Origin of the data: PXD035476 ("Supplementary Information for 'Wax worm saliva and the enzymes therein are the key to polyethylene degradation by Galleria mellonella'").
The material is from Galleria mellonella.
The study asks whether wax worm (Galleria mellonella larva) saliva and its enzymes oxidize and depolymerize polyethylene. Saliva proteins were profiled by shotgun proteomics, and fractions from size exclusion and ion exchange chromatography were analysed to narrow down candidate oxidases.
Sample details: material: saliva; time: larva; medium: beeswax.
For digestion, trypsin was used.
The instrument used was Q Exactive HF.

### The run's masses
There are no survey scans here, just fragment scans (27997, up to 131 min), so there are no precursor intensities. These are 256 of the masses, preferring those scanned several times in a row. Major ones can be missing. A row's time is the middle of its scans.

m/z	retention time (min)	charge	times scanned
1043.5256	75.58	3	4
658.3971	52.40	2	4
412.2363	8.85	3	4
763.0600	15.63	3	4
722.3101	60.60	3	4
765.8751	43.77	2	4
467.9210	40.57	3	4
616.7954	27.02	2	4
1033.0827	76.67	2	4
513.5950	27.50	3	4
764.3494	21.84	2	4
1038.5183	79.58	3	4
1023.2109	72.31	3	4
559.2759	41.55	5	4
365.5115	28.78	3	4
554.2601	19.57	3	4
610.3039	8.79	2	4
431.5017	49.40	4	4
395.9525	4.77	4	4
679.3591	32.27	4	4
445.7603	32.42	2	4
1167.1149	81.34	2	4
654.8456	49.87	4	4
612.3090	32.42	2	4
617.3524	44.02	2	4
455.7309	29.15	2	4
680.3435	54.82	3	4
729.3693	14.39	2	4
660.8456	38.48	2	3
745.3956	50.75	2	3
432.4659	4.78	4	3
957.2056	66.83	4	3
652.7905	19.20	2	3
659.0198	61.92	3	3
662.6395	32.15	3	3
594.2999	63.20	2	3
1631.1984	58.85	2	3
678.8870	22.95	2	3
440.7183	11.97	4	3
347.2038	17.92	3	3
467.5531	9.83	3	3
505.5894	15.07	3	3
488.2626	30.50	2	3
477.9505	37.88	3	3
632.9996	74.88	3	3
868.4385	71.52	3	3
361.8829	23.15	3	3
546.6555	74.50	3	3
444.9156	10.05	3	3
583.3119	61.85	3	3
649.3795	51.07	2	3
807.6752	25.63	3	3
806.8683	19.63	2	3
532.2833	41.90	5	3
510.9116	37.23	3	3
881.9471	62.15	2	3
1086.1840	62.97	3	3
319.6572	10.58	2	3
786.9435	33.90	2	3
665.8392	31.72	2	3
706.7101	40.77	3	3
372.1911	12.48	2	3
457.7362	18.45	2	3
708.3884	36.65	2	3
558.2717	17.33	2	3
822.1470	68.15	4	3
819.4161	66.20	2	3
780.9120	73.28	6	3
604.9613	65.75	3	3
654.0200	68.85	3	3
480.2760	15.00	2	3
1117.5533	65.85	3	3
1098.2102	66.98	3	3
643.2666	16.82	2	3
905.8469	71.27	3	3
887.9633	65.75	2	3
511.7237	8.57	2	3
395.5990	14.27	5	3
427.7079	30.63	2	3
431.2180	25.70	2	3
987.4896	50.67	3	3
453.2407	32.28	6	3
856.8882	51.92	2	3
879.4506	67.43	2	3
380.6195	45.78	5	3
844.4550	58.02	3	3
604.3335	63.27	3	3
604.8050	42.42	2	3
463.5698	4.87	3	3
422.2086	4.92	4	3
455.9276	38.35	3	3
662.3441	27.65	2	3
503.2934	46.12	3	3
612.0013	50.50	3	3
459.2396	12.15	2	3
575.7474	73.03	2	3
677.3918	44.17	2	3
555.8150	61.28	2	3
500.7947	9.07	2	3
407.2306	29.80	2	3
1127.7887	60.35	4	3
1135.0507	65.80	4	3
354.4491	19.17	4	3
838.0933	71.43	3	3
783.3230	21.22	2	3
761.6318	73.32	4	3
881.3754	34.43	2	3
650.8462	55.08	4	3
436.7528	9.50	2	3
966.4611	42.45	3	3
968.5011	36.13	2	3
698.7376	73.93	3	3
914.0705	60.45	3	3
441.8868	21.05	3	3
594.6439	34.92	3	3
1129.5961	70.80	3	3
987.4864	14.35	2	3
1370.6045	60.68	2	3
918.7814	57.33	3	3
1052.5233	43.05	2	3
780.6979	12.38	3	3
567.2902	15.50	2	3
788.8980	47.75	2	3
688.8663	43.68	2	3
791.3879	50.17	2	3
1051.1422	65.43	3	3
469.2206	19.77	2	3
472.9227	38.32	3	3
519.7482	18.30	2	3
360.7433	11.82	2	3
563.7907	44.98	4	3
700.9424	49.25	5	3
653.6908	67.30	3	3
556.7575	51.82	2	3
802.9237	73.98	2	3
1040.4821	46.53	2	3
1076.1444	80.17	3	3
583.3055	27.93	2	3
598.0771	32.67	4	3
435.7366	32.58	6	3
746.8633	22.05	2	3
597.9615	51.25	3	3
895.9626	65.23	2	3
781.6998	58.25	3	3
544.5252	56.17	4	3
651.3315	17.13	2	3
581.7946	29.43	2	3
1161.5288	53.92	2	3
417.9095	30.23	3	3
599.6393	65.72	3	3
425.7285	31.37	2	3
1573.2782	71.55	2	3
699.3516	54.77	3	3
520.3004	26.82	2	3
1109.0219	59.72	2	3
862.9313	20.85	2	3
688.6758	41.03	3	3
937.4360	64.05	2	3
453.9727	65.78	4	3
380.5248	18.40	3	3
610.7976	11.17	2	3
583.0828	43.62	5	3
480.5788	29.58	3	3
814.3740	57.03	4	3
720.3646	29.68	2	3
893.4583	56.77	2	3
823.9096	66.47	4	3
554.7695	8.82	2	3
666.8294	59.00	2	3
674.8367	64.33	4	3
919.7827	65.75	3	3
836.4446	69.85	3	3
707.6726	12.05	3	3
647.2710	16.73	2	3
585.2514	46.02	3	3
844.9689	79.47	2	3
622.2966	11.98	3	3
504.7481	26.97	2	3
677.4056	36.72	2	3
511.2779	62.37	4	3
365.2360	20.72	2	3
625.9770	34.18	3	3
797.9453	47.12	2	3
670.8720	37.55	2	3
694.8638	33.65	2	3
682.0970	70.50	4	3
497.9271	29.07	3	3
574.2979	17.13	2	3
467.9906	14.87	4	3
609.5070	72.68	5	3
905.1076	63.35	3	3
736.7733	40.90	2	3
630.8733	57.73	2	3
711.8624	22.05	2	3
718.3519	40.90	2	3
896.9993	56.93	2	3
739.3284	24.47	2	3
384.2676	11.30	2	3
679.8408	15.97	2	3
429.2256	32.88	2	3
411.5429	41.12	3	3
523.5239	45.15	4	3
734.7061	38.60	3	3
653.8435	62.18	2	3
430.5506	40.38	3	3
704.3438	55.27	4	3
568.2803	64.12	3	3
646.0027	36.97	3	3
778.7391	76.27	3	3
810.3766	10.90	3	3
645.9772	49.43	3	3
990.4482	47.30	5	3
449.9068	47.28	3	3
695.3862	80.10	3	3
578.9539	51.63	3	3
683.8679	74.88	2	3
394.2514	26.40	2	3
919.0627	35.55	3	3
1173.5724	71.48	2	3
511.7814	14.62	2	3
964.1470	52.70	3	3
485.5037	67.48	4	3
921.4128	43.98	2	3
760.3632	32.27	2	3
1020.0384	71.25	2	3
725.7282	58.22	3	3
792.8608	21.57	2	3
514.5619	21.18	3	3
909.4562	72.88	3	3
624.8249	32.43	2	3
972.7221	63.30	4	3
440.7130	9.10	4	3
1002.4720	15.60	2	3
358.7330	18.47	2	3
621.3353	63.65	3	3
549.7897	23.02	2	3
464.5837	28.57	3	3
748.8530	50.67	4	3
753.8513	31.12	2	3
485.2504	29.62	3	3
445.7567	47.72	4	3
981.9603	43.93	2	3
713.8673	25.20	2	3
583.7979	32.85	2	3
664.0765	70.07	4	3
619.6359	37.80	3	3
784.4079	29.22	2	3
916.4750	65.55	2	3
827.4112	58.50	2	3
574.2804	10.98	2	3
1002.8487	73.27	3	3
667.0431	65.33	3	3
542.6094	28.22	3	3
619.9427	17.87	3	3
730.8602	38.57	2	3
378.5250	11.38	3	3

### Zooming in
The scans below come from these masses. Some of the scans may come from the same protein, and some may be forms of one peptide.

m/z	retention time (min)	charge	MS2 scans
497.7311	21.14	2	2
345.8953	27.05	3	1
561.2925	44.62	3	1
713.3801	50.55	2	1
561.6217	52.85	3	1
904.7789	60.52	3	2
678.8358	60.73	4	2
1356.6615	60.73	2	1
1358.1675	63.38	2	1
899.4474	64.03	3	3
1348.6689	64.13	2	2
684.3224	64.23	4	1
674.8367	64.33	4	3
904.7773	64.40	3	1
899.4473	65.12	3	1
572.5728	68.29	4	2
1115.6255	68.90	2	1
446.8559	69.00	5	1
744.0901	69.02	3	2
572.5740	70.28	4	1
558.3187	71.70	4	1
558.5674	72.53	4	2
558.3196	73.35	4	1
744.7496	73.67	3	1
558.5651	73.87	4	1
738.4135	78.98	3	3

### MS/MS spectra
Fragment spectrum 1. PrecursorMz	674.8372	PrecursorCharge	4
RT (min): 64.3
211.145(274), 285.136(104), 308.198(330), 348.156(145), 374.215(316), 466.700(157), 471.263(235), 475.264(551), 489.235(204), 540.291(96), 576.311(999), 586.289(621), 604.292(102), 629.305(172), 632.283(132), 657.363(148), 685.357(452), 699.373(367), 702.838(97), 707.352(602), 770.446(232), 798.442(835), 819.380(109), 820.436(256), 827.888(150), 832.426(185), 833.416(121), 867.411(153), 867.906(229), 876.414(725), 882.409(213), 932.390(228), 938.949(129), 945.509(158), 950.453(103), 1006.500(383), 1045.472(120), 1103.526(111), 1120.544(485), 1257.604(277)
Best match: IPPIYDVFPSYFHNGEIMTTAQR
Certainty: 0.99
Assignments: b2 211.145 | internal FH 285.136 | b3 308.198 | internal PSY 348.156 | y3 374.215 | internal PPIY 471.263 | y4 475.264 | internal PIYD 489.235 | y5 576.311 | internal PPIYD 586.289 | y11^2+ 629.305 | internal PSYFH 632.283 | internal PPIYDV 685.357 | b6 699.373 | y12^2+ 702.838 | y6 707.352 | a7 770.446 | b7 798.442 | y14-17^2+ 819.380 | y7 820.436 | y14^2+ 827.888 | y15-18^2+ 867.411 | y15-17^2+ 867.906 | y15^2+ 876.414 | b16^2+ 938.949 | b8 945.509 | y9 1006.500 | y10-17 1103.526 | y10 1120.544 | y11 1257.604

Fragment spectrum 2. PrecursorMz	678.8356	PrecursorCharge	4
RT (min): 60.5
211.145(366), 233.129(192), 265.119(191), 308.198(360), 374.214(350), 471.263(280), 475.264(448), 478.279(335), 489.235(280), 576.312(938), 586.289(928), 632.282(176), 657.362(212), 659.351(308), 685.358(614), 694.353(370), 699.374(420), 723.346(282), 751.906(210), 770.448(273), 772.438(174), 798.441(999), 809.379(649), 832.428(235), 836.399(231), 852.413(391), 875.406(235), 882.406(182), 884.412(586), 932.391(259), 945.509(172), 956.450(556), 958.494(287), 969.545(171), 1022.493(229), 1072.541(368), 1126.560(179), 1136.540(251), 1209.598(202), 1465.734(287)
Compared with scan 1, this peptide measures about 15.99 Da heavier. The peaks in common include that scan's b2, b3, b6, b7, b8, y3, y4 and y5. Moved by the same mass, divided by the ion's charge: that scan's y6 to 723.346, y9 to 1022.493, y10 to 1136.540, y15^2+ to 884.412.
Best match: IPPIYDVFPSYFHNGEIM(ox)TTAQR
Certainty: 0.99
Assignments: b2 211.145 | b3 308.198 | y3 374.214 | internal PPIY 471.263 | y4 475.264 | internal PIYD 489.235 | y5 576.312 | internal PPIYD 586.289 | internal PSYFH 632.282 | y6-64 659.351 | internal PPIYDV 685.358 | b6 699.374 | y6 723.346 | a7 770.448 | y7-64 772.438 | b7 798.441 | y15-64^2+ 852.413 | y15-18^2+ 875.406 | y15^2+ 884.412 | b8 945.509 | y9-64 958.494 | y9 1022.493 | y10-64 1072.541 | y10 1136.540 | y11-64 1209.598

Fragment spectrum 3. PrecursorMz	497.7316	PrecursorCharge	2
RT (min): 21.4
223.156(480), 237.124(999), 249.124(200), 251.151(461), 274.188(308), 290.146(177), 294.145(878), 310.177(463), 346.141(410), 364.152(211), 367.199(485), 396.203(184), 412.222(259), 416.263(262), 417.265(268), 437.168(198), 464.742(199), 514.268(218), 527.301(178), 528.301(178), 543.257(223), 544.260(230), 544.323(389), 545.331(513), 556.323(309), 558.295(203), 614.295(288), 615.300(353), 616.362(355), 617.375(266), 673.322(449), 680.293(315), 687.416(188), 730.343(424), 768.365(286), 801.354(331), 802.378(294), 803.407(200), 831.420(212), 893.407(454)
Best match: TYD(cam)TFYK
Certainty: 0.65
Competing matches: something else (0.35)
Assignments: a2 237.124 | y2 310.177 | b3 437.168 | y4 558.295 | y5 730.343 | y6 893.407

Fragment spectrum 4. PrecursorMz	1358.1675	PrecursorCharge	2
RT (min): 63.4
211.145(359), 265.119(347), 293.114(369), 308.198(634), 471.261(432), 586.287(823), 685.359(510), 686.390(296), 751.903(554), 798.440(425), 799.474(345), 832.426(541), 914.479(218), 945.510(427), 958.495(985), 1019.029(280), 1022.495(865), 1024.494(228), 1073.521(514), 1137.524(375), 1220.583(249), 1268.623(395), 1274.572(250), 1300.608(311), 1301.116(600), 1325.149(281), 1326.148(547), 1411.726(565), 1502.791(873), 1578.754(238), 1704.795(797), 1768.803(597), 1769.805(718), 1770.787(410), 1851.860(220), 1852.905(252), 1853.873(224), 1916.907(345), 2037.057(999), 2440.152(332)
Best match: IPPIYDVFPSYFHN(deam)GEIM(ox)TTAQR via the M+2 peak
Certainty: 0.60
Competing matches: something else (0.40)
Assignments: b2 211.145 | b3 308.198 | internal PPIY 471.261 | internal PPIYD 586.287 | internal PPIYDV 685.359 | b7 798.440 | b8 945.510 | y9-64 958.495 | y9 1022.495 | y10-64 1073.521 | y10 1137.524 | y11 1274.572 | y22^2+ 1300.608 | y22^2+ iso1 1301.116 | parent-64^2+ 1325.149 | y15-64 1704.795 | y15 1768.803 | y15 iso1 1769.805 | y16-64 1851.860

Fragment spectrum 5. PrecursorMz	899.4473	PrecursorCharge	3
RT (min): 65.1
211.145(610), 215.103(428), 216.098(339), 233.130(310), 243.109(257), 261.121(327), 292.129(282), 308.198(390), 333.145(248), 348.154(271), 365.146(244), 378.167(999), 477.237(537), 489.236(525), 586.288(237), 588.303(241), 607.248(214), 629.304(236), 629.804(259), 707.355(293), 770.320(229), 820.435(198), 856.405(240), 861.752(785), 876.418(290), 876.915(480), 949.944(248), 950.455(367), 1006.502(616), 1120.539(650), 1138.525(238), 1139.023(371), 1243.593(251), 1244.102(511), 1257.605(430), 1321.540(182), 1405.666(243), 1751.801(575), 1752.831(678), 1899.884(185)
The same neutral mass as scan 1, at another charge. Recurring here: that scan's b3, y6, y7, y9, y10, y11, y11^2+ and y15^2+.
Best match: IPPIYDVFPSYFHNGEIMTTAQR
Certainty: 0.90
Assignments: b2 211.145 | b3 308.198 | internal PSY 348.154 | internal YDV 378.167 | internal PIYD 489.236 | internal PPIYD 586.288 | internal PIYDV 588.303 | y11^2+ 629.304 | y11^2+ iso1 629.804 | y6 707.355 | y7 820.435 | y22^3+ 861.752 | y15^2+ 876.418 | y15^2+ iso1 876.915 | y16^2+ 949.944 | y9 1006.502 | y10 1120.539 | y19^2+ 1138.525 | y19^2+ iso1 1139.023 | y21^2+ 1243.593 | y21^2+ iso1 1244.102 | y11 1257.605 | y15 1751.801

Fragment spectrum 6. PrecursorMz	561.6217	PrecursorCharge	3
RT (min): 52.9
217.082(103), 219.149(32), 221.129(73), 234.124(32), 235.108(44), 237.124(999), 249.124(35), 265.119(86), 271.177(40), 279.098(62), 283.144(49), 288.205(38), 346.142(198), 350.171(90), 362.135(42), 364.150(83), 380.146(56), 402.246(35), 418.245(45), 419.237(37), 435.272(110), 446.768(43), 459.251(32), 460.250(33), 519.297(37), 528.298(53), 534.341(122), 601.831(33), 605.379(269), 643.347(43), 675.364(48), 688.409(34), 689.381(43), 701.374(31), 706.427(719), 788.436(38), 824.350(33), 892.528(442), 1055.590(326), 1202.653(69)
Best match: TYDTFYK(cm)TAVFLR
Certainty: 0.75
Competing matches: something else (0.25)
Assignments: internal DT 217.082 | internal TF-28 221.129 | a2 237.124 | internal TF 249.124 | b2 265.119 | y2-17 271.177 | internal YD 279.098 | y2 288.205 | internal DTF-18 346.142 | internal YK(cm) 350.171 | b3-18 362.135 | internal DTF 364.150 | b3 380.146 | y3-17 418.245 | y3 435.272 | y7^2+ 446.768 | y8-18^2+ 519.297 | y8^2+ 528.298 | y4 534.341 | y9^2+ 601.831 | y5 605.379 | y10-18^2+ 643.347 | y6-18 688.409 | y6 706.427 | y7 892.528 | y8 1055.590 | y9 1202.653

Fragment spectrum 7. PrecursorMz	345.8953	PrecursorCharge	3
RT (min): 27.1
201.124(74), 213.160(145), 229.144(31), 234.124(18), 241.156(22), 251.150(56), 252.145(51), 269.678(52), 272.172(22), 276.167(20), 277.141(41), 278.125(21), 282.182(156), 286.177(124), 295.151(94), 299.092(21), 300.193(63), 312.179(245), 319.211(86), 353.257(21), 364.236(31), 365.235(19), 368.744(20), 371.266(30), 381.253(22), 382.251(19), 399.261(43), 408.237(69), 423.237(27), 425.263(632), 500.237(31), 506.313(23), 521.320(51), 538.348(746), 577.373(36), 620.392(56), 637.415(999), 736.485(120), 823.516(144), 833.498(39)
Best match: VLSVVILHR
Certainty: 0.99
Assignments: internal LS 201.124 | b2 213.160 | internal LH 251.150 | y4^2+ 269.678 | b3-18 282.182 | internal SVV 286.177 | y2-17 295.151 | b3 300.193 | y2 312.179 | y5^2+ 319.211 | internal ILH 364.236 | y6^2+ 368.744 | a4 371.266 | b4-18 381.253 | b4 399.261 | y3-17 408.237 | y3 425.263 | y4-17 521.320 | y4 538.348 | y5-17 620.392 | y5 637.415 | y6 736.485 | y7 823.516

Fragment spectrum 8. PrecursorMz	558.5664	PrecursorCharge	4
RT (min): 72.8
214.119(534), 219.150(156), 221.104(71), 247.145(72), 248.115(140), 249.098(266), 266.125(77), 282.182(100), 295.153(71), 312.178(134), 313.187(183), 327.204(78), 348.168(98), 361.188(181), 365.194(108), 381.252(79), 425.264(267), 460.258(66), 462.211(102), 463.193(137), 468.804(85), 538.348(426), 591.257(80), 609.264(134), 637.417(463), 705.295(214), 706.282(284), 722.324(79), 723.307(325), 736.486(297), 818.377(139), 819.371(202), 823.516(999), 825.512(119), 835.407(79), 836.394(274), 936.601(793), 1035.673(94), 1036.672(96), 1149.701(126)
Against scan 7, this peptide measures about 1195.57 Da heavier. Recurring here: that scan's y2, y3, y4, y5, y6 and y7.
Best match: QHVN(deam)ENLFVNVLSVVILHR
Certainty: 0.95
Assignments: internal VN 214.119 | internal FV-28 219.150 | internal FV 247.145 | b2-18 248.115 | b2-17 249.098 | b2 266.125 | y2-17 295.153 | y2 312.178 | internal VNV 313.187 | internal NVL 327.204 | b3-17 348.168 | internal FVN 361.188 | b3 365.194 | y3 425.264 | internal FVNV 460.258 | b4-18 462.211 | b4-17 463.193 | y8^2+ 468.804 | y4 538.348 | b5-18 591.257 | b5 609.264 | y5 637.417 | b6-18 705.295 | b6-17 706.282 | b6 723.307 | y6 736.486 | b7-18 818.377 | b7-17 819.371 | y7 823.516 | b7 836.394 | y8 936.601 | y9 1035.673 | y9 iso1 1036.672

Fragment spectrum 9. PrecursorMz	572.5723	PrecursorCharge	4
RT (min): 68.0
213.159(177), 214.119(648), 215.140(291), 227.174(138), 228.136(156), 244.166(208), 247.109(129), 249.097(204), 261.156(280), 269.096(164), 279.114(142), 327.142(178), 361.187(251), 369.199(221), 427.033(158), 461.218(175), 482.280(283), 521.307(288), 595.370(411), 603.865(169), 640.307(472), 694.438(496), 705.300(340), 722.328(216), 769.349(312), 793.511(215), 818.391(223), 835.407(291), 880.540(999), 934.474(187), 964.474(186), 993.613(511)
Best match: QHVNENLFVNVLSVVILH(cam)R
Certainty: 0.75
Competing matches: something else (0.25)
Assignments: internal VL 213.159 | internal VN 214.119 | internal IL 227.174 | internal NL 228.136 | b2-17 249.097 | internal FVN 361.187 | y2 369.199 | b4-18 461.218 | y3 482.280 | y4 595.370 | y10^2+ 603.865 | y5 694.438 | b6-17 705.300 | b6 722.328 | y6 793.511 | b7-17 818.391 | b7 835.407 | y7 880.540 | b8-18 964.474 | y8 993.613

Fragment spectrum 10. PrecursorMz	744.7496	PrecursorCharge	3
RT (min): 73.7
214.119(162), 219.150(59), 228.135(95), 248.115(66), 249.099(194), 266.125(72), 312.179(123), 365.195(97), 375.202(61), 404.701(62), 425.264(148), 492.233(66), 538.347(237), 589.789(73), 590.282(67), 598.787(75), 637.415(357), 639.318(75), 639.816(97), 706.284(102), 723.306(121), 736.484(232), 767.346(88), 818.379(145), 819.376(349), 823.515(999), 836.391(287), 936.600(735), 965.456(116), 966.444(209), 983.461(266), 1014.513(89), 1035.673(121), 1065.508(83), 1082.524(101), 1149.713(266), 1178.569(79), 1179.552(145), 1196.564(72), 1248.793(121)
Best match: QHVN(deam)ENLFVNVLSVVILHR via the M+1 peak
Certainty: 0.90
Assignments: internal VN 214.119 | internal NL 228.135 | b2-18 248.115 | b2-17 249.099 | b2 266.125 | y2 312.179 | b3 365.195 | internal NLF 375.202 | y3 425.264 | b8^2+ 492.233 | y4 538.347 | b10-18^2+ 589.789 | b10-17^2+ 590.282 | b10^2+ 598.787 | y5 637.415 | b11-18^2+ 639.318 | b11-17^2+ 639.816 | b6-17 706.284 | b6 723.306 | y6 736.484 | b7-18 818.379 | b7-18 iso1 819.376 | y7 823.515 | b7 836.391 | y8 936.600 | b8-18 965.456 | b8 983.461 | y9 1035.673 | b9-17 1065.508 | b9 1082.524 | y10 1149.713 | b10-18 1178.569 | b10-17 1179.552 | b10 1196.564 | y11 1248.793

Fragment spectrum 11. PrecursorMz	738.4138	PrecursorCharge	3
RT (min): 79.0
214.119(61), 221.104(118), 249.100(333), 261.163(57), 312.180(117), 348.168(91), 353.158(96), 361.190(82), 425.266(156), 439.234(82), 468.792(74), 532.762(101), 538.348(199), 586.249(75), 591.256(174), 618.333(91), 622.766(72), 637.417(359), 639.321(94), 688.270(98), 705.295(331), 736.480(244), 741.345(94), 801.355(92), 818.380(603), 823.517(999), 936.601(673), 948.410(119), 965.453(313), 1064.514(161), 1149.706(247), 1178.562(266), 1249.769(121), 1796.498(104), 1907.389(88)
Against scan 8, the neutral mass is about 18.02 Da lighter. Recurring here: that scan's y2, y3, y4, y5, y6, y7 and y8. Moved by the same mass: that scan's b5 to 591.256, b6 to 705.295, b7 to 818.380.
Best match: (pyro)-QHVNENLFVNVLSVVILHR
Certainty: 0.99
Assignments: internal VN 214.119 | a2 221.104 | b2 249.100 | y4-17^2+ 261.163 | y2 312.180 | b3 348.168 | b6^2+ 353.158 | internal FVN 361.190 | y3 425.266 | b9^2+ 532.762 | y4 538.348 | b5 591.256 | y5 637.417 | b11^2+ 639.321 | b6-17 688.270 | b6 705.295 | y6 736.480 | b7-17 801.355 | b7 818.380 | y7 823.517 | y8 936.601 | b8-17 948.410 | b8 965.453 | b9 1064.514 | y10 1149.706 | b10 1178.562

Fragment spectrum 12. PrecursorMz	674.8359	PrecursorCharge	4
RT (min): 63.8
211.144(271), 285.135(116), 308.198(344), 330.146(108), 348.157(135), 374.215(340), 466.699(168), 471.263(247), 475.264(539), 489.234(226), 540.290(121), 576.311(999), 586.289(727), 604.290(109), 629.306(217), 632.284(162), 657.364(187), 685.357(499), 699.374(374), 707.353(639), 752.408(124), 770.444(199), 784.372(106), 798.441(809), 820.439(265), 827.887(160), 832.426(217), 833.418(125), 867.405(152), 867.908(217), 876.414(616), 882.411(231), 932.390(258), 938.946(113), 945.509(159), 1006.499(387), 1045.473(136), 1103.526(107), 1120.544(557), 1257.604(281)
The same precursor as scan 1. Recurring here: that scan's y6, y7, y9, y10, y11, y11^2+, y14^2+ and y15^2+.
Best match: IPPIYDVFPSYFHNGEIMTTAQR
Certainty: 0.99
Assignments: b2 211.144 | internal FH 285.135 | b3 308.198 | internal PSY-18 330.146 | internal PSY 348.157 | y3 374.215 | internal PPIY 471.263 | y4 475.264 | internal PIYD 489.234 | y5 576.311 | internal PPIYD 586.289 | y11^2+ 629.306 | internal PSYFH 632.284 | internal PPIYDV 685.357 | b6 699.374 | y6 707.353 | a7 770.444 | y13^2+ 784.372 | b7 798.441 | y7 820.439 | y14^2+ 827.887 | y15-18^2+ 867.405 | y15-17^2+ 867.908 | y15^2+ 876.414 | b16^2+ 938.946 | b8 945.509 | y9 1006.499 | y10-17 1103.526 | y10 1120.544 | y11 1257.604

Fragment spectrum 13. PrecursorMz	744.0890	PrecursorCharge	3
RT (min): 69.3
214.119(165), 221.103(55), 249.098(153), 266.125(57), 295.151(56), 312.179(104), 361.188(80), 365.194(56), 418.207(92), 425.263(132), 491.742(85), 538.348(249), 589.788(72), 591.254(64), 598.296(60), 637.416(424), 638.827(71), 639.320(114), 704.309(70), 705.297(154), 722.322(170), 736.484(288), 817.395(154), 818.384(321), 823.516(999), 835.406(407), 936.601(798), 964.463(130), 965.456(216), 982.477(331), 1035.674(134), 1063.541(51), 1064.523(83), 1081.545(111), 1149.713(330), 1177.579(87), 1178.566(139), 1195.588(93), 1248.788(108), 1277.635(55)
Compared with scan 8, the neutral mass is about 0.99 Da lighter. The peaks in common include scan 8's y2, y3, y4, y5, y6, y7, y8 and y9. Shifted by that mass: that scan's b6 to 722.322, b7 to 835.406.
Best match: QHVNENLFVNVLSVVILHR
Certainty: 0.99
Assignments: internal VN 214.119 | b2-17 249.098 | b2 266.125 | y2-17 295.151 | y2 312.179 | internal FVN 361.188 | b3 365.194 | b7^2+ 418.207 | y3 425.263 | b8^2+ 491.742 | y4 538.348 | b10-17^2+ 589.788 | b5-17 591.254 | b10^2+ 598.296 | y5 637.416 | b11-18^2+ 638.827 | b11-17^2+ 639.320 | b6-18 704.309 | b6-17 705.297 | b6 722.322 | y6 736.484 | b7-18 817.395 | b7-17 818.384 | y7 823.516 | b7 835.406 | y8 936.601 | b8-18 964.463 | b8-17 965.456 | b8 982.477 | y9 1035.674 | b9-18 1063.541 | b9-17 1064.523 | b9 1081.545 | y10 1149.713 | b10-18 1177.579 | b10-17 1178.566 | b10 1195.588 | y11 1248.788 | b11-17 1277.635

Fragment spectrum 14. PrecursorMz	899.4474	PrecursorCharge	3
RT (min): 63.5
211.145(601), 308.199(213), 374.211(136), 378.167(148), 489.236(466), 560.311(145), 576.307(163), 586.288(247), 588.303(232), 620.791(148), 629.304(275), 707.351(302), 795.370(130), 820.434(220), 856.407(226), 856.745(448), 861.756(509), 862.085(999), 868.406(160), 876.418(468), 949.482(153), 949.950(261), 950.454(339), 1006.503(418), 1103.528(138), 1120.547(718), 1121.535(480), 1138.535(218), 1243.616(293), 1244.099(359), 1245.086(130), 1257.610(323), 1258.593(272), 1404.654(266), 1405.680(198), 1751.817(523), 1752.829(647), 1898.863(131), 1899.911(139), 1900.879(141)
Same precursor as scan 5, but 2 min earlier. Shared peaks include scan 5's y11, y11^2+, y15, y15^2+, y16^2+, y19^2+, y21^2+ and y22^3+.
Best match: IPPIYDVFPSYFHNGEIMTTAQR
Certainty: 0.99
Assignments: b2 211.145 | b3 308.199 | y3 374.211 | internal YDV 378.167 | internal PIYD 489.236 | y5 576.307 | internal PPIYD 586.288 | internal PIYDV 588.303 | y11-17^2+ 620.791 | y11^2+ 629.304 | y6 707.351 | y7 820.434 | y22^3+ 861.756 | y22^3+ iso1 862.085 | y15^2+ 876.418 | y8 949.482 | y16^2+ 949.950 | y16^2+ iso1 950.454 | y9 1006.503 | y10-17 1103.528 | y10 1120.547 | y19^2+ 1138.535 | y21^2+ 1243.616 | y11 1257.610 | y12 1404.654 | y15 1751.817 | y15 iso1 1752.829 | y16 1898.863

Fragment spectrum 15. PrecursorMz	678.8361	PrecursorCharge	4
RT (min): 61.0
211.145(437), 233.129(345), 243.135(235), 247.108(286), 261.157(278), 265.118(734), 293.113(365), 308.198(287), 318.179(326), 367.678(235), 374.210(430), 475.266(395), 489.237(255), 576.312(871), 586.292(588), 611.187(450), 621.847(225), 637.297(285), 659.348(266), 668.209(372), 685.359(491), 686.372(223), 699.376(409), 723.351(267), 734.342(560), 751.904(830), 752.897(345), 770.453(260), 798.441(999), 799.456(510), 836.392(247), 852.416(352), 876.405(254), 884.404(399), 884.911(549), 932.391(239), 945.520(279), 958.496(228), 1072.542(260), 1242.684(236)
The same precursor as scan 2. Recurring here: that scan's b6, b7, b8, y3, y4, y5, y6 and y15^2+.
Best match: IPPIYDVFPSYFHNGEIM(ox)TTAQR
Certainty: 0.90
Assignments: b2 211.145 | b3 308.198 | y3 374.210 | y4 475.266 | internal PIYD 489.237 | y5 576.312 | internal PPIYD 586.292 | y11^2+ 637.297 | y6-64 659.348 | internal PPIYDV 685.359 | b6 699.376 | y6 723.351 | b7 798.441 | y15-64^2+ 852.416 | y15^2+ 884.404 | y15^2+ iso1 884.911 | b8 945.520 | y9-64 958.496 | y10-64 1072.542

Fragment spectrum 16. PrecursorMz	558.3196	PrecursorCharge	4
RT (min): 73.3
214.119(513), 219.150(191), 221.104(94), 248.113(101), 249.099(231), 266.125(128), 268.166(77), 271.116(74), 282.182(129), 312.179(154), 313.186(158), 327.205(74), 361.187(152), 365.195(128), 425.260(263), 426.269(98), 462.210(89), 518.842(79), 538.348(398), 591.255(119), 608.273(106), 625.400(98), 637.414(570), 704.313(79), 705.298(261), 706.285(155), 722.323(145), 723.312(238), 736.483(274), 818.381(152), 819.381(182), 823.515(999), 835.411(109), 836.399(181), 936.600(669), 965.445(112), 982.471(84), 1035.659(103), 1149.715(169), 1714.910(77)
Same neutral mass as scan 13, in a different charge state, but 4 min later. Shared peaks include that scan's y3, y4, y5, y6, y7, y8, y9 and y10.
Best match: QHVNENLFVNVLSVVILHR
Certainty: 0.99
Assignments: internal VN 214.119 | b2-18 248.113 | b2-17 249.099 | b2 266.125 | y2 312.179 | internal VNV 313.186 | internal NVL 327.205 | internal FVN 361.187 | b3 365.195 | y3 425.260 | internal VNVL 426.269 | b4-17 462.210 | y4 538.348 | b5-17 591.255 | b5 608.273 | y5 637.414 | b6-18 704.313 | b6-17 705.298 | b6 722.323 | y6 736.483 | b7-17 818.381 | y7 823.515 | b7 835.411 | y8 936.600 | b8-17 965.445 | b8 982.471 | y9 1035.659 | y10 1149.715

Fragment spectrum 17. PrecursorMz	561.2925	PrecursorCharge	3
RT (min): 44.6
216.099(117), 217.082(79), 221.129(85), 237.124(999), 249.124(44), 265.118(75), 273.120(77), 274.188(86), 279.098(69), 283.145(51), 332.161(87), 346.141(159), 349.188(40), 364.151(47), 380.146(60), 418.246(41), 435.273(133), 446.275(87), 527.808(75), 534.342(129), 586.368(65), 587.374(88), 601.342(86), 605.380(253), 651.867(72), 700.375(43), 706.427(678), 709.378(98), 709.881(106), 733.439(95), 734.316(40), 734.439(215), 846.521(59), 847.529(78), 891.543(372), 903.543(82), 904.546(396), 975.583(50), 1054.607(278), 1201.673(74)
Best match: TYDTFYK(cam)TAVFLR
Certainty: 0.90
Assignments: internal DT 217.082 | internal TF-28 221.129 | a2 237.124 | internal TF 249.124 | b2 265.118 | internal YD 279.098 | internal DTF-18 346.141 | internal YK(cam) 349.188 | internal DTF 364.151 | b3 380.146 | y3-17 418.246 | y3 435.273 | y7^2+ 446.275 | y8^2+ 527.808 | y4 534.342 | y9^2+ 601.342 | y5 605.380 | y10^2+ 651.867 | y11-18^2+ 700.375 | y6 706.427 | y11^2+ 709.378 | y11^2+ iso1 709.881 | y7 891.543 | y8 1054.607 | y9 1201.673

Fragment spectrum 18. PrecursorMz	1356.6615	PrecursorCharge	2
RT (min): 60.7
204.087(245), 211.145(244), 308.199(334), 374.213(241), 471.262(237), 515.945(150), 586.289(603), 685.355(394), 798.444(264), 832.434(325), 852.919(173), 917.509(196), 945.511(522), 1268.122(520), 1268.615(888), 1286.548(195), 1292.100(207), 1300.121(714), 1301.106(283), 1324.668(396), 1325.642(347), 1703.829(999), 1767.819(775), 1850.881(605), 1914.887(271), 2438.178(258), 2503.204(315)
The same neutral mass as scan 2, at another charge and at about the same time. The peaks in common include scan 2's b2, b3, b7, b8 and y3.
Best match: IPPIYDVFPSYFHNGEIM(ox)TTAQR
Certainty: 0.90
Assignments: b2 211.145 | b3 308.199 | y3 374.213 | internal PPIY 471.262 | internal PPIYD 586.289 | internal PPIYDV 685.355 | b7 798.444 | b8 945.511 | y22-64^2+ 1268.122 | y22-64^2+ iso1 1268.615 | y22^2+ 1300.121 | parent-64^2+ 1324.668 | y15-64 1703.829 | y15 1767.819 | y16-64 1850.881 | y16 1914.887 | y21-64 2438.178

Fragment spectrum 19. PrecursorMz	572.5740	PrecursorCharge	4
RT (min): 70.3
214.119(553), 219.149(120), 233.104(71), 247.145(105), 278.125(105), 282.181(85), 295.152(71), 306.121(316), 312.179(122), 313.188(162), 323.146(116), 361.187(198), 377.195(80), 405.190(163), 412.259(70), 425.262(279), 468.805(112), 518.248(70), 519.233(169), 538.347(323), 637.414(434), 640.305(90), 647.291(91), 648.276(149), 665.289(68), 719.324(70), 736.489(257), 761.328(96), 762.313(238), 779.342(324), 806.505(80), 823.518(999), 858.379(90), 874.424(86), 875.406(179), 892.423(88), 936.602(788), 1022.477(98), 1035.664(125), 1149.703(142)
Relative to scan 16, the neutral mass is about 57.02 Da heavier. Shared peaks include scan 16's y3, y4, y5, y6, y7, y8, y9 and y10. Moved by the same mass: that scan's b2 to 323.146, b5 to 665.289, b6 to 779.342, b7 to 892.423.
Best match: QH(cam)VNENLFVNVLSVVILHR
Certainty: 0.60
Competing matches: (cam)-QHVNENLFVNVLSVVILHR (0.10); something else (0.30)
Too few site-determining ions to place the modification firmly.
Assignments, assuming the first: internal VN 214.119 | internal FV-28 219.149 | internal FV 247.145 | a2 295.152 | b2-17 306.121 | y2 312.179 | internal VNV 313.188 | b2 323.146 | internal FVN 361.187 | b3-17 405.190 | y7^2+ 412.259 | y3 425.262 | y8^2+ 468.805 | b4-18 518.248 | b4-17 519.233 | y4 538.347 | y5 637.414 | b5-18 647.291 | b5-17 648.276 | b5 665.289 | y6 736.489 | b6-18 761.328 | b6-17 762.313 | b6 779.342 | y7 823.518 | b7-18 874.424 | b7-17 875.406 | b7 892.423 | y8 936.602 | b8-17 1022.477 | y9 1035.664 | y10 1149.703

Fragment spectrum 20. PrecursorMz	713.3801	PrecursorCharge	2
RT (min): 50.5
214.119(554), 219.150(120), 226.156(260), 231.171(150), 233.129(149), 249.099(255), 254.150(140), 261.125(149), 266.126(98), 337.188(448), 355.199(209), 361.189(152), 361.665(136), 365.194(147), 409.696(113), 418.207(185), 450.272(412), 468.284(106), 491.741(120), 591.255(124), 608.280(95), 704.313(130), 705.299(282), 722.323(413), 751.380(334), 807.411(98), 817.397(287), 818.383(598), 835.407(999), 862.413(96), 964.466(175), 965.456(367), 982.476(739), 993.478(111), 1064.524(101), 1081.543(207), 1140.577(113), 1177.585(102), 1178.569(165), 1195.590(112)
Against scan 13, this peptide measures about 804.50 Da lighter. Shared peaks include that scan's b3, b6, b7, b7^2+, b8, b8^2+, b9 and b10. Moved by the same mass: that scan's y9 to 231.171 (y2 here).
Best match: QHVNENLFVNVL
Certainty: 0.99
Assignments: internal VN 214.119 | y2 231.171 | b2-17 249.099 | b2 266.126 | internal FVN 361.189 | b6^2+ 361.665 | b3 365.194 | b7-17^2+ 409.696 | b7^2+ 418.207 | b8^2+ 491.741 | b5-17 591.255 | b5 608.280 | b6-18 704.313 | b6-17 705.299 | b6 722.323 | a7 807.411 | b7-18 817.397 | b7-17 818.383 | b7 835.407 | b8-18 964.466 | b8-17 965.456 | b8 982.476 | b9-17 1064.524 | b9 1081.543 | b10-18 1177.585 | b10-17 1178.569 | b10 1195.590

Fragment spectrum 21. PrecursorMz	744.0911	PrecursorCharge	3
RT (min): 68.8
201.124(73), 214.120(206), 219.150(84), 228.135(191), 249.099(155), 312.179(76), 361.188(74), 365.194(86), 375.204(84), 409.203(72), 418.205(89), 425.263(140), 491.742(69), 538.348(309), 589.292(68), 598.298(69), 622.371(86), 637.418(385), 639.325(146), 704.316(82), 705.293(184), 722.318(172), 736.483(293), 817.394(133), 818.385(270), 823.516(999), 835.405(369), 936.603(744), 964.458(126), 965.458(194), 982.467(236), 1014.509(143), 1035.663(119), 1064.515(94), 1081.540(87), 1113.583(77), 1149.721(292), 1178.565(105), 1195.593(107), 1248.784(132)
Same neutral mass as scan 16, at another charge, but 5 min earlier. Shared peaks include that scan's y3, y4, y5, y6, y7, y8, y9 and y10.
Best match: QHVNENLFVNVLSVVILHR
Certainty: 0.99
Assignments: internal LS 201.124 | internal VN 214.120 | internal NL 228.135 | b2-17 249.099 | y2 312.179 | internal FVN 361.188 | b3 365.194 | internal NLF 375.204 | b7-18^2+ 409.203 | b7^2+ 418.205 | y3 425.263 | b8^2+ 491.742 | y4 538.348 | b10-18^2+ 589.292 | b10^2+ 598.298 | y5 637.418 | b11-17^2+ 639.325 | b6-18 704.316 | b6-17 705.293 | b6 722.318 | y6 736.483 | b7-18 817.394 | b7-17 818.385 | y7 823.516 | b7 835.405 | y8 936.603 | b8-18 964.458 | b8-17 965.458 | b8 982.467 | y9 1035.663 | b9-17 1064.515 | b9 1081.540 | y10 1149.721 | b10-17 1178.565 | b10 1195.593 | y11 1248.784

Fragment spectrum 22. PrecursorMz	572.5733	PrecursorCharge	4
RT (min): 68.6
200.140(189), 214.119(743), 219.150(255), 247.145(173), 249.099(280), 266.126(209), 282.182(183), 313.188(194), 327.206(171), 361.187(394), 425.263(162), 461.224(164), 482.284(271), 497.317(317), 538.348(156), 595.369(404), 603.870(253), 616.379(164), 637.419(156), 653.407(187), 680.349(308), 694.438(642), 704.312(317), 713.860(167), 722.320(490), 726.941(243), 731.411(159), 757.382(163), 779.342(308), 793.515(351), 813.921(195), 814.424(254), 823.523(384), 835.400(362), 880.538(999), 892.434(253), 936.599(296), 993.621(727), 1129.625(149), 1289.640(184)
Against scan 21, the neutral mass is about 57.01 Da heavier. The peaks in common include that scan's b6 and b7. Moved by the same mass: scan 21's y3 to 482.284, y4 to 595.369, y5 to 694.438, y6 to 793.515, y7 to 880.538.
Best match: QHVNENLFVNVLSVVILH(cam)R
Certainty: 0.70
Competing matches: something else (0.30)
Assignments: internal VN 214.119 | internal FV-28 219.150 | internal FV 247.145 | b2-17 249.099 | b2 266.126 | internal VNV 313.188 | internal NVL 327.206 | internal FVN 361.187 | b4-18 461.224 | y3 482.284 | y8^2+ 497.317 | y4 595.369 | y10^2+ 603.870 | y11^2+ 653.407 | y5 694.438 | b6-18 704.312 | b6 722.320 | y12^2+ 726.941 | y6 793.515 | b7 835.400 | y7 880.538 | y8 993.621

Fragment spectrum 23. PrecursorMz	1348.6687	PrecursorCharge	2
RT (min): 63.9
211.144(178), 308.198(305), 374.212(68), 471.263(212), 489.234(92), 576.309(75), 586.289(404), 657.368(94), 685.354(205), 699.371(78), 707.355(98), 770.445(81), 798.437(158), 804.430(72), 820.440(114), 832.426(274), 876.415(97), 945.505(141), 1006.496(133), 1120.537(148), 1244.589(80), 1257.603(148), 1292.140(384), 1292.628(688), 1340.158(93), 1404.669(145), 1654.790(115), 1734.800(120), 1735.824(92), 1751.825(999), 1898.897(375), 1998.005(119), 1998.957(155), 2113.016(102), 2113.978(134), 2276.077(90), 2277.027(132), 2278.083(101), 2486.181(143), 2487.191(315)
The same neutral mass as scan 14, in a different charge state and at about the same time. Shared peaks include that scan's y7, y9, y10, y11, y12, y15, y15^2+ and y16.
Best match: IPPIYDVFPSYFHNGEIMTTAQR
Certainty: 0.99
Assignments: b2 211.144 | b3 308.198 | y3 374.212 | internal PPIY 471.263 | internal PIYD 489.234 | y5 576.309 | internal PPIYD 586.289 | internal PPIYDV 685.354 | b6 699.371 | y6 707.355 | a7 770.445 | b7 798.437 | y7 820.440 | y15^2+ 876.415 | b8 945.505 | y9 1006.496 | y10 1120.537 | y11 1257.603 | y22^2+ 1292.140 | parent-17^2+ 1340.158 | y12 1404.669 | y14 1654.790 | y15-17 1734.800 | y15 1751.825 | y16 1898.897 | y18 2113.016 | y19 2276.077 | y21 2486.181 | y21 iso1 2487.191

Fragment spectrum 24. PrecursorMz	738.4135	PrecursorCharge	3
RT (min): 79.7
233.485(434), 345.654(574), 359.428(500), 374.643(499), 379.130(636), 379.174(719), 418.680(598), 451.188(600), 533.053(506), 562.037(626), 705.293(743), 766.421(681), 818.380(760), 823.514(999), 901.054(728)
Same precursor as scan 11. Recurring here: scan 11's b6, b7 and y7.
Best match: (pyro)-QHVNENLFVNVLSVVILHR
Certainty: 0.60
Competing matches: something else (0.40)
Assignments: b6 705.293 | b7 818.380 | y7 823.514

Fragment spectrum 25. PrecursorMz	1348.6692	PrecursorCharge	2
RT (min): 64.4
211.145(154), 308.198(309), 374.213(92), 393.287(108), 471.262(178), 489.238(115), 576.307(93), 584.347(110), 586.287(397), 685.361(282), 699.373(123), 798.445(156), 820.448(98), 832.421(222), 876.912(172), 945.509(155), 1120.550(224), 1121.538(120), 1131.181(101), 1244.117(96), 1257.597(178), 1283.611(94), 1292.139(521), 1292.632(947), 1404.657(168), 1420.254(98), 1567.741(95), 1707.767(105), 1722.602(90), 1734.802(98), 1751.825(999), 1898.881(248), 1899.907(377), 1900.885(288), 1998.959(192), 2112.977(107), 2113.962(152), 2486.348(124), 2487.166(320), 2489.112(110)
Same precursor as scan 23. Shared peaks include scan 23's y7, y10, y11, y12, y15, y16, y18 and y22^2+.
Best match: IPPIYDVFPSYFHNGEIMTTAQR
Certainty: 0.98
Assignments: b2 211.145 | b3 308.198 | y3 374.213 | internal PPIY 471.262 | internal PIYD 489.238 | y5 576.307 | b5 584.347 | internal PPIYD 586.287 | internal PPIYDV 685.361 | b6 699.373 | b7 798.445 | y7 820.448 | b8 945.509 | y10 1120.550 | y11 1257.597 | y22-17^2+ 1283.611 | y22^2+ 1292.139 | b11 1292.632 | y12 1404.657 | y13 1567.741 | y15-17 1734.802 | y15 1751.825 | y16 1898.881 | y18 2112.977

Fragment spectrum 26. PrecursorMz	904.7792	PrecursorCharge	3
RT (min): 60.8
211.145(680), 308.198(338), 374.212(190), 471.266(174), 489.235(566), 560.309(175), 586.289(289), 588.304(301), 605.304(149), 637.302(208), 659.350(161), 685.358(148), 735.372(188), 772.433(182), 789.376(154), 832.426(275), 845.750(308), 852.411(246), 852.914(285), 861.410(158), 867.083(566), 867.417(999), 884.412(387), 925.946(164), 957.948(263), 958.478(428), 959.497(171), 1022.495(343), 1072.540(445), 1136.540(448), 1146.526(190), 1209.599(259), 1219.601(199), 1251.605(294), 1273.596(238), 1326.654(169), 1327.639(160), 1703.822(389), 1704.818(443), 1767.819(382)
The same neutral mass as scan 15, in a different charge state and at about the same time. The peaks in common include that scan's b2, b3, y3, y11^2+ and y15^2+.
Best match: IPPIYDVFPSYFHNGEIM(ox)TTAQR
Certainty: 0.90
Assignments: b2 211.145 | b3 308.198 | y3 374.212 | internal PIYD 489.235 | internal PPIYD 586.289 | internal PIYDV 588.304 | y11-64^2+ 605.304 | y11^2+ 637.302 | y6-64 659.350 | internal PPIYDV 685.358 | internal PIYDVF 735.372 | y7-64 772.433 | y15-64^2+ 852.411 | y15-64^2+ iso1 852.914 | y22^3+ 867.083 | y22^3+ iso1 867.417 | y15^2+ 884.412 | y16-64^2+ 925.946 | y16^2+ 957.948 | y9 1022.495 | y10-64 1072.540 | y10 1136.540 | y19^2+ 1146.526 | y11-64 1209.599 | y21-64^2+ 1219.601 | y21^2+ 1251.605 | y11 1273.596 | y15-64 1703.822 | y15-64 iso1 1704.818 | y15 1767.819

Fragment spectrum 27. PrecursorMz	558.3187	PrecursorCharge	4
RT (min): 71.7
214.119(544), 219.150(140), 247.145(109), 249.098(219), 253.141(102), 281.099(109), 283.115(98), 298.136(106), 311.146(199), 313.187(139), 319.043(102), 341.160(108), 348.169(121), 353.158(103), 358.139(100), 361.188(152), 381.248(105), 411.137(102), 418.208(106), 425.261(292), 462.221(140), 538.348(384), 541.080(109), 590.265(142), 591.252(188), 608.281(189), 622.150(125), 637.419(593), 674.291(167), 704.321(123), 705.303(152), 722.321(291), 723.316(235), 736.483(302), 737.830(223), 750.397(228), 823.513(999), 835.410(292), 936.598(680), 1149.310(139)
Same neutral mass as scan 13, at another charge, but 2 min later. The peaks in common include scan 13's b7, b7^2+, y3, y4, y5, y6, y7 and y8.
Best match: QHVNENLFVNVLSVVILHR
Certainty: 0.99
Assignments: internal VN 214.119 | internal FV-28 219.150 | internal FV 247.145 | b2-17 249.098 | internal VNV 313.187 | b3-17 348.169 | b6-17^2+ 353.158 | internal NEN 358.139 | internal FVN 361.188 | b7^2+ 418.208 | y3 425.261 | y4 538.348 | b5-18 590.265 | b5-17 591.252 | b5 608.281 | y5 637.419 | b6-18 704.321 | b6-17 705.303 | b6 722.321 | y6 736.483 | y7 823.513 | b7 835.410 | y8 936.598

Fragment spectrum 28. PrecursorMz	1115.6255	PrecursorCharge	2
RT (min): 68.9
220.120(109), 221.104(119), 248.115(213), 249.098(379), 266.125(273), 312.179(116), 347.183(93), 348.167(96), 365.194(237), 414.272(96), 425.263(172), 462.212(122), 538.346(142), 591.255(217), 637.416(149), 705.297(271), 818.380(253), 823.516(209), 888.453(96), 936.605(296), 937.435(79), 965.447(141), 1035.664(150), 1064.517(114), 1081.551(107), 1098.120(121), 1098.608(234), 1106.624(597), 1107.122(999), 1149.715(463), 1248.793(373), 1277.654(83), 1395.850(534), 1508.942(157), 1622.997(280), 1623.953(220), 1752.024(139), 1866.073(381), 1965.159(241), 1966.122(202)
The same neutral mass as scan 13, in a different charge state and at about the same time. Recurring here: that scan's y3, y4, y5, y7, y8, y9, y10 and y11.
Best match: QHVNENLFVNVLSVVILHR
Certainty: 0.99
Assignments: b2-18 248.115 | b2-17 249.098 | b2 266.125 | y2 312.179 | b3-18 347.183 | b3-17 348.167 | b3 365.194 | y3 425.263 | b4-17 462.212 | y4 538.346 | b5-17 591.255 | y5 637.416 | b6-17 705.297 | b7-17 818.380 | y7 823.516 | y8 936.605 | b8-17 965.447 | y9 1035.664 | b9-17 1064.517 | b9 1081.551 | parent-18^2+ 1106.624 | parent-17^2+ 1107.122 | y10 1149.715 | y11 1248.793 | y12 1395.850 | y13 1508.942 | y14 1622.997 | y15 1752.024 | y16 1866.073 | y17 1965.159

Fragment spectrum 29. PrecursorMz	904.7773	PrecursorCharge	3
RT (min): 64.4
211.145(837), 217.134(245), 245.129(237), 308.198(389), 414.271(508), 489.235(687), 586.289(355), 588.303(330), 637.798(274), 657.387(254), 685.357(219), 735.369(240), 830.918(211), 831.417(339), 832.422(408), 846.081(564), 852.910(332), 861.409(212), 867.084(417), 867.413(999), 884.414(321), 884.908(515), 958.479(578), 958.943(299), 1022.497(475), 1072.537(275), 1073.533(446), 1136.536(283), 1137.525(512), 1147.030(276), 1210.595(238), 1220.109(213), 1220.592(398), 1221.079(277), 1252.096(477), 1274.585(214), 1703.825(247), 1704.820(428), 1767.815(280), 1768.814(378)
Same neutral mass as scan 18, at another charge, but 4 min later. The peaks in common include that scan's b2, b3 and y15.
Best match: IPPIYDVFPSYFHNGEIM(ox)TTAQR
Certainty: 0.60
Competing matches: something else (0.40)
Assignments: b2 211.145 | b3 308.198 | internal PIYD 489.235 | internal PPIYD 586.289 | internal PIYDV 588.303 | internal PPIYDV 685.357 | internal PIYDVF 735.369 | y22^3+ 867.084 | y22^3+ iso1 867.413 | y15^2+ 884.414 | y15^2+ iso1 884.908 | y9 1022.497 | y10-64 1072.537 | y10 1136.536 | y19-18^2+ 1137.525 | y15-64 1703.825 | y15-64 iso1 1704.820 | y15 1767.815 | y15 iso1 1768.814

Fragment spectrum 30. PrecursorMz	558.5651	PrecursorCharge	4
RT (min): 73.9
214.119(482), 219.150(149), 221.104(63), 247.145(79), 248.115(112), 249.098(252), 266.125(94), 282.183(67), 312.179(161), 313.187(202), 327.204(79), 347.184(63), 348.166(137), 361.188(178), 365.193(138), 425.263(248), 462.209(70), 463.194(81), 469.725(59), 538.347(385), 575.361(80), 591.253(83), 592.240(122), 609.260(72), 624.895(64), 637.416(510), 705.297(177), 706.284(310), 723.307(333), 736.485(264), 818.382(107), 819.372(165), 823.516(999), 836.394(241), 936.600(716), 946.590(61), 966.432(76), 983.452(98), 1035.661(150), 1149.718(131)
Same precursor as scan 8. Recurring here: scan 8's y2, y3, y4, y5, y6, y7, y8 and y9.
Best match: QHVN(deam)ENLFVNVLSVVILHR
Certainty: 0.95
Assignments: internal VN 214.119 | internal FV-28 219.150 | internal FV 247.145 | b2-18 248.115 | b2-17 249.098 | b2 266.125 | y2 312.179 | internal VNV 313.187 | internal NVL 327.204 | b3-18 347.184 | b3-17 348.166 | internal FVN 361.188 | b3 365.193 | y3 425.263 | b4-18 462.209 | b4-17 463.194 | y4 538.347 | y10^2+ 575.361 | b5-18 591.253 | b5-17 592.240 | b5 609.260 | y11^2+ 624.895 | y5 637.416 | b6-18 705.297 | b6-17 706.284 | b6 723.307 | y6 736.485 | b7-18 818.382 | b7-17 819.372 | y7 823.516 | b7 836.394 | y8 936.600 | b8-17 966.432 | b8 983.452 | y9 1035.661 | y10 1149.718

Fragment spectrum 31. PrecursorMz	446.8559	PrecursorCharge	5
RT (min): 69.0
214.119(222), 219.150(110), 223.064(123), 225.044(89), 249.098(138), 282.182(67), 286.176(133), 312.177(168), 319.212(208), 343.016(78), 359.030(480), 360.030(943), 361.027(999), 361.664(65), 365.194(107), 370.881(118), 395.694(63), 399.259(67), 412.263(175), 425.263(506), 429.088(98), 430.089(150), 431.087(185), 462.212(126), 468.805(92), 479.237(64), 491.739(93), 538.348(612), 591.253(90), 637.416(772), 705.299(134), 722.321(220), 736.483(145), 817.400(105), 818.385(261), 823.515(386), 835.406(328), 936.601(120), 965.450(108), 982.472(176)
The same neutral mass as scan 13, in a different charge state and at about the same time. Shared peaks include scan 13's b8^2+, y2, y3, y4, y5, y6, y7 and y8.
Best match: QHVNENLFVNVLSVVILHR
Certainty: 0.99
Assignments: internal VN 214.119 | b2-17 249.098 | internal SVV 286.176 | y2 312.177 | y5^2+ 319.212 | b6^2+ 361.664 | b3 365.194 | internal VLSV 399.259 | y7^2+ 412.263 | y3 425.263 | b4-17 462.212 | y8^2+ 468.805 | b4 479.237 | b8^2+ 491.739 | y4 538.348 | b5-17 591.253 | y5 637.416 | b6-17 705.299 | b6 722.321 | y6 736.483 | b7-18 817.400 | b7-17 818.385 | y7 823.515 | b7 835.406 | y8 936.601 | b8-17 965.450 | b8 982.472

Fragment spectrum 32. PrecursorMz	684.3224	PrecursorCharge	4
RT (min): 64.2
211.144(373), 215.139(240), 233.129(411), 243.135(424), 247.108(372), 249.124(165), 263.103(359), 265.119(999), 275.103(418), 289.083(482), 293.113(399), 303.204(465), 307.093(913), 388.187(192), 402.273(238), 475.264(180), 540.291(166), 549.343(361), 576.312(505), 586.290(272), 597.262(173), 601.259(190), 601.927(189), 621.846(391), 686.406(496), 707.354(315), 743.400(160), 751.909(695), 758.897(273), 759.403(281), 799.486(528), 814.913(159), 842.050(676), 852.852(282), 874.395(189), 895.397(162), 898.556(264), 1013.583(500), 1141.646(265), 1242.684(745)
Best match: not identified

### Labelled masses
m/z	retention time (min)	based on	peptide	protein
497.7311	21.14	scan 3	TYD(cam)TFYK (uncertain)	Acidic juvenile hormone-suppressible protein 1 (A0ABM3N002), if the peptide is right
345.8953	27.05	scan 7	VLSVVILHR	Acidic juvenile hormone-suppressible protein 1 (A0ABM3N002)
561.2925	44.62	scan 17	TYDTFYK(cam)TAVFLR	Acidic juvenile hormone-suppressible protein 1 (A0ABM3N002)
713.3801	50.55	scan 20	QHVNENLFVNVL	Acidic juvenile hormone-suppressible protein 1 (A0ABM3N002)
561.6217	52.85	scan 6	TYDTFYK(cm)TAVFLR (uncertain)	Acidic juvenile hormone-suppressible protein 1 (A0ABM3N002), if the peptide is right
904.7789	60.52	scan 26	IPPIYDVFPSYFHNGEIM(ox)TTAQR	Acidic juvenile hormone-suppressible protein 1 (A0ABM3N002)
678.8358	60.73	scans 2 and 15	IPPIYDVFPSYFHNGEIM(ox)TTAQR	Acidic juvenile hormone-suppressible protein 1 (A0ABM3N002)
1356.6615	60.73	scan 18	IPPIYDVFPSYFHNGEIM(ox)TTAQR	Acidic juvenile hormone-suppressible protein 1 (A0ABM3N002)
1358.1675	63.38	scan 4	IPPIYDVFPSYFHN(deam)GEIM(ox)TTAQR via the M+2 peak (uncertain)	Acidic juvenile hormone-suppressible protein 1 (A0ABM3N002), if the peptide is right
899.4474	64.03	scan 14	IPPIYDVFPSYFHNGEIMTTAQR	Acidic juvenile hormone-suppressible protein 1 (A0ABM3N002)
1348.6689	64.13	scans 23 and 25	IPPIYDVFPSYFHNGEIMTTAQR	Acidic juvenile hormone-suppressible protein 1 (A0ABM3N002)
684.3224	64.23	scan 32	no label	-
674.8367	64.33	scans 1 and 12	IPPIYDVFPSYFHNGEIMTTAQR	Acidic juvenile hormone-suppressible protein 1 (A0ABM3N002)
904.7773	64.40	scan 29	IPPIYDVFPSYFHNGEIM(ox)TTAQR (uncertain)	Acidic juvenile hormone-suppressible protein 1 (A0ABM3N002), if the peptide is right
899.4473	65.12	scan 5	IPPIYDVFPSYFHNGEIMTTAQR	Acidic juvenile hormone-suppressible protein 1 (A0ABM3N002)
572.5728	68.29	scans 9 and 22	QHVNENLFVNVLSVVILH(cam)R (uncertain)	Acidic juvenile hormone-suppressible protein 1 (A0ABM3N002), if the peptide is right
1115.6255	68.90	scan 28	QHVNENLFVNVLSVVILHR	Acidic juvenile hormone-suppressible protein 1 (A0ABM3N002)
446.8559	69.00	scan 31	QHVNENLFVNVLSVVILHR	Acidic juvenile hormone-suppressible protein 1 (A0ABM3N002)
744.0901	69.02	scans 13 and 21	QHVNENLFVNVLSVVILHR	Acidic juvenile hormone-suppressible protein 1 (A0ABM3N002)
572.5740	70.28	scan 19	QH(cam)VNENLFVNVLSVVILHR (uncertain)	Acidic juvenile hormone-suppressible protein 1 (A0ABM3N002), if the peptide is right
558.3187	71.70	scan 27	QHVNENLFVNVLSVVILHR	Acidic juvenile hormone-suppressible protein 1 (A0ABM3N002)
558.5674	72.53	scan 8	QHVN(deam)ENLFVNVLSVVILHR	Acidic juvenile hormone-suppressible protein 1 (A0ABM3N002)
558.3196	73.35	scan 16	QHVNENLFVNVLSVVILHR	Acidic juvenile hormone-suppressible protein 1 (A0ABM3N002)
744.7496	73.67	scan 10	QHVN(deam)ENLFVNVLSVVILHR via the M+1 peak	Acidic juvenile hormone-suppressible protein 1 (A0ABM3N002)
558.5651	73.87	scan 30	QHVN(deam)ENLFVNVLSVVILHR	Acidic juvenile hormone-suppressible protein 1 (A0ABM3N002)
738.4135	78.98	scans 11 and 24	(pyro)-QHVNENLFVNVLSVVILHR	Acidic juvenile hormone-suppressible protein 1 (A0ABM3N002)

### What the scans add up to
- Scans 1, 2, 5, 7, 8, 10, 11, 12, 13, 14, 15, 16, 17, 18, 20, 21, 23, 25, 26, 27, 28, 30 and 31: 5 peptides of Acidic juvenile hormone-suppressible protein 1 (LOC113516266, A0ABM3N002). These scans cover residues 119-150 and 158-180 of its 706 residues. Scans 3, 4, 6, 9, 19, 22, 24 and 29 may belong here too.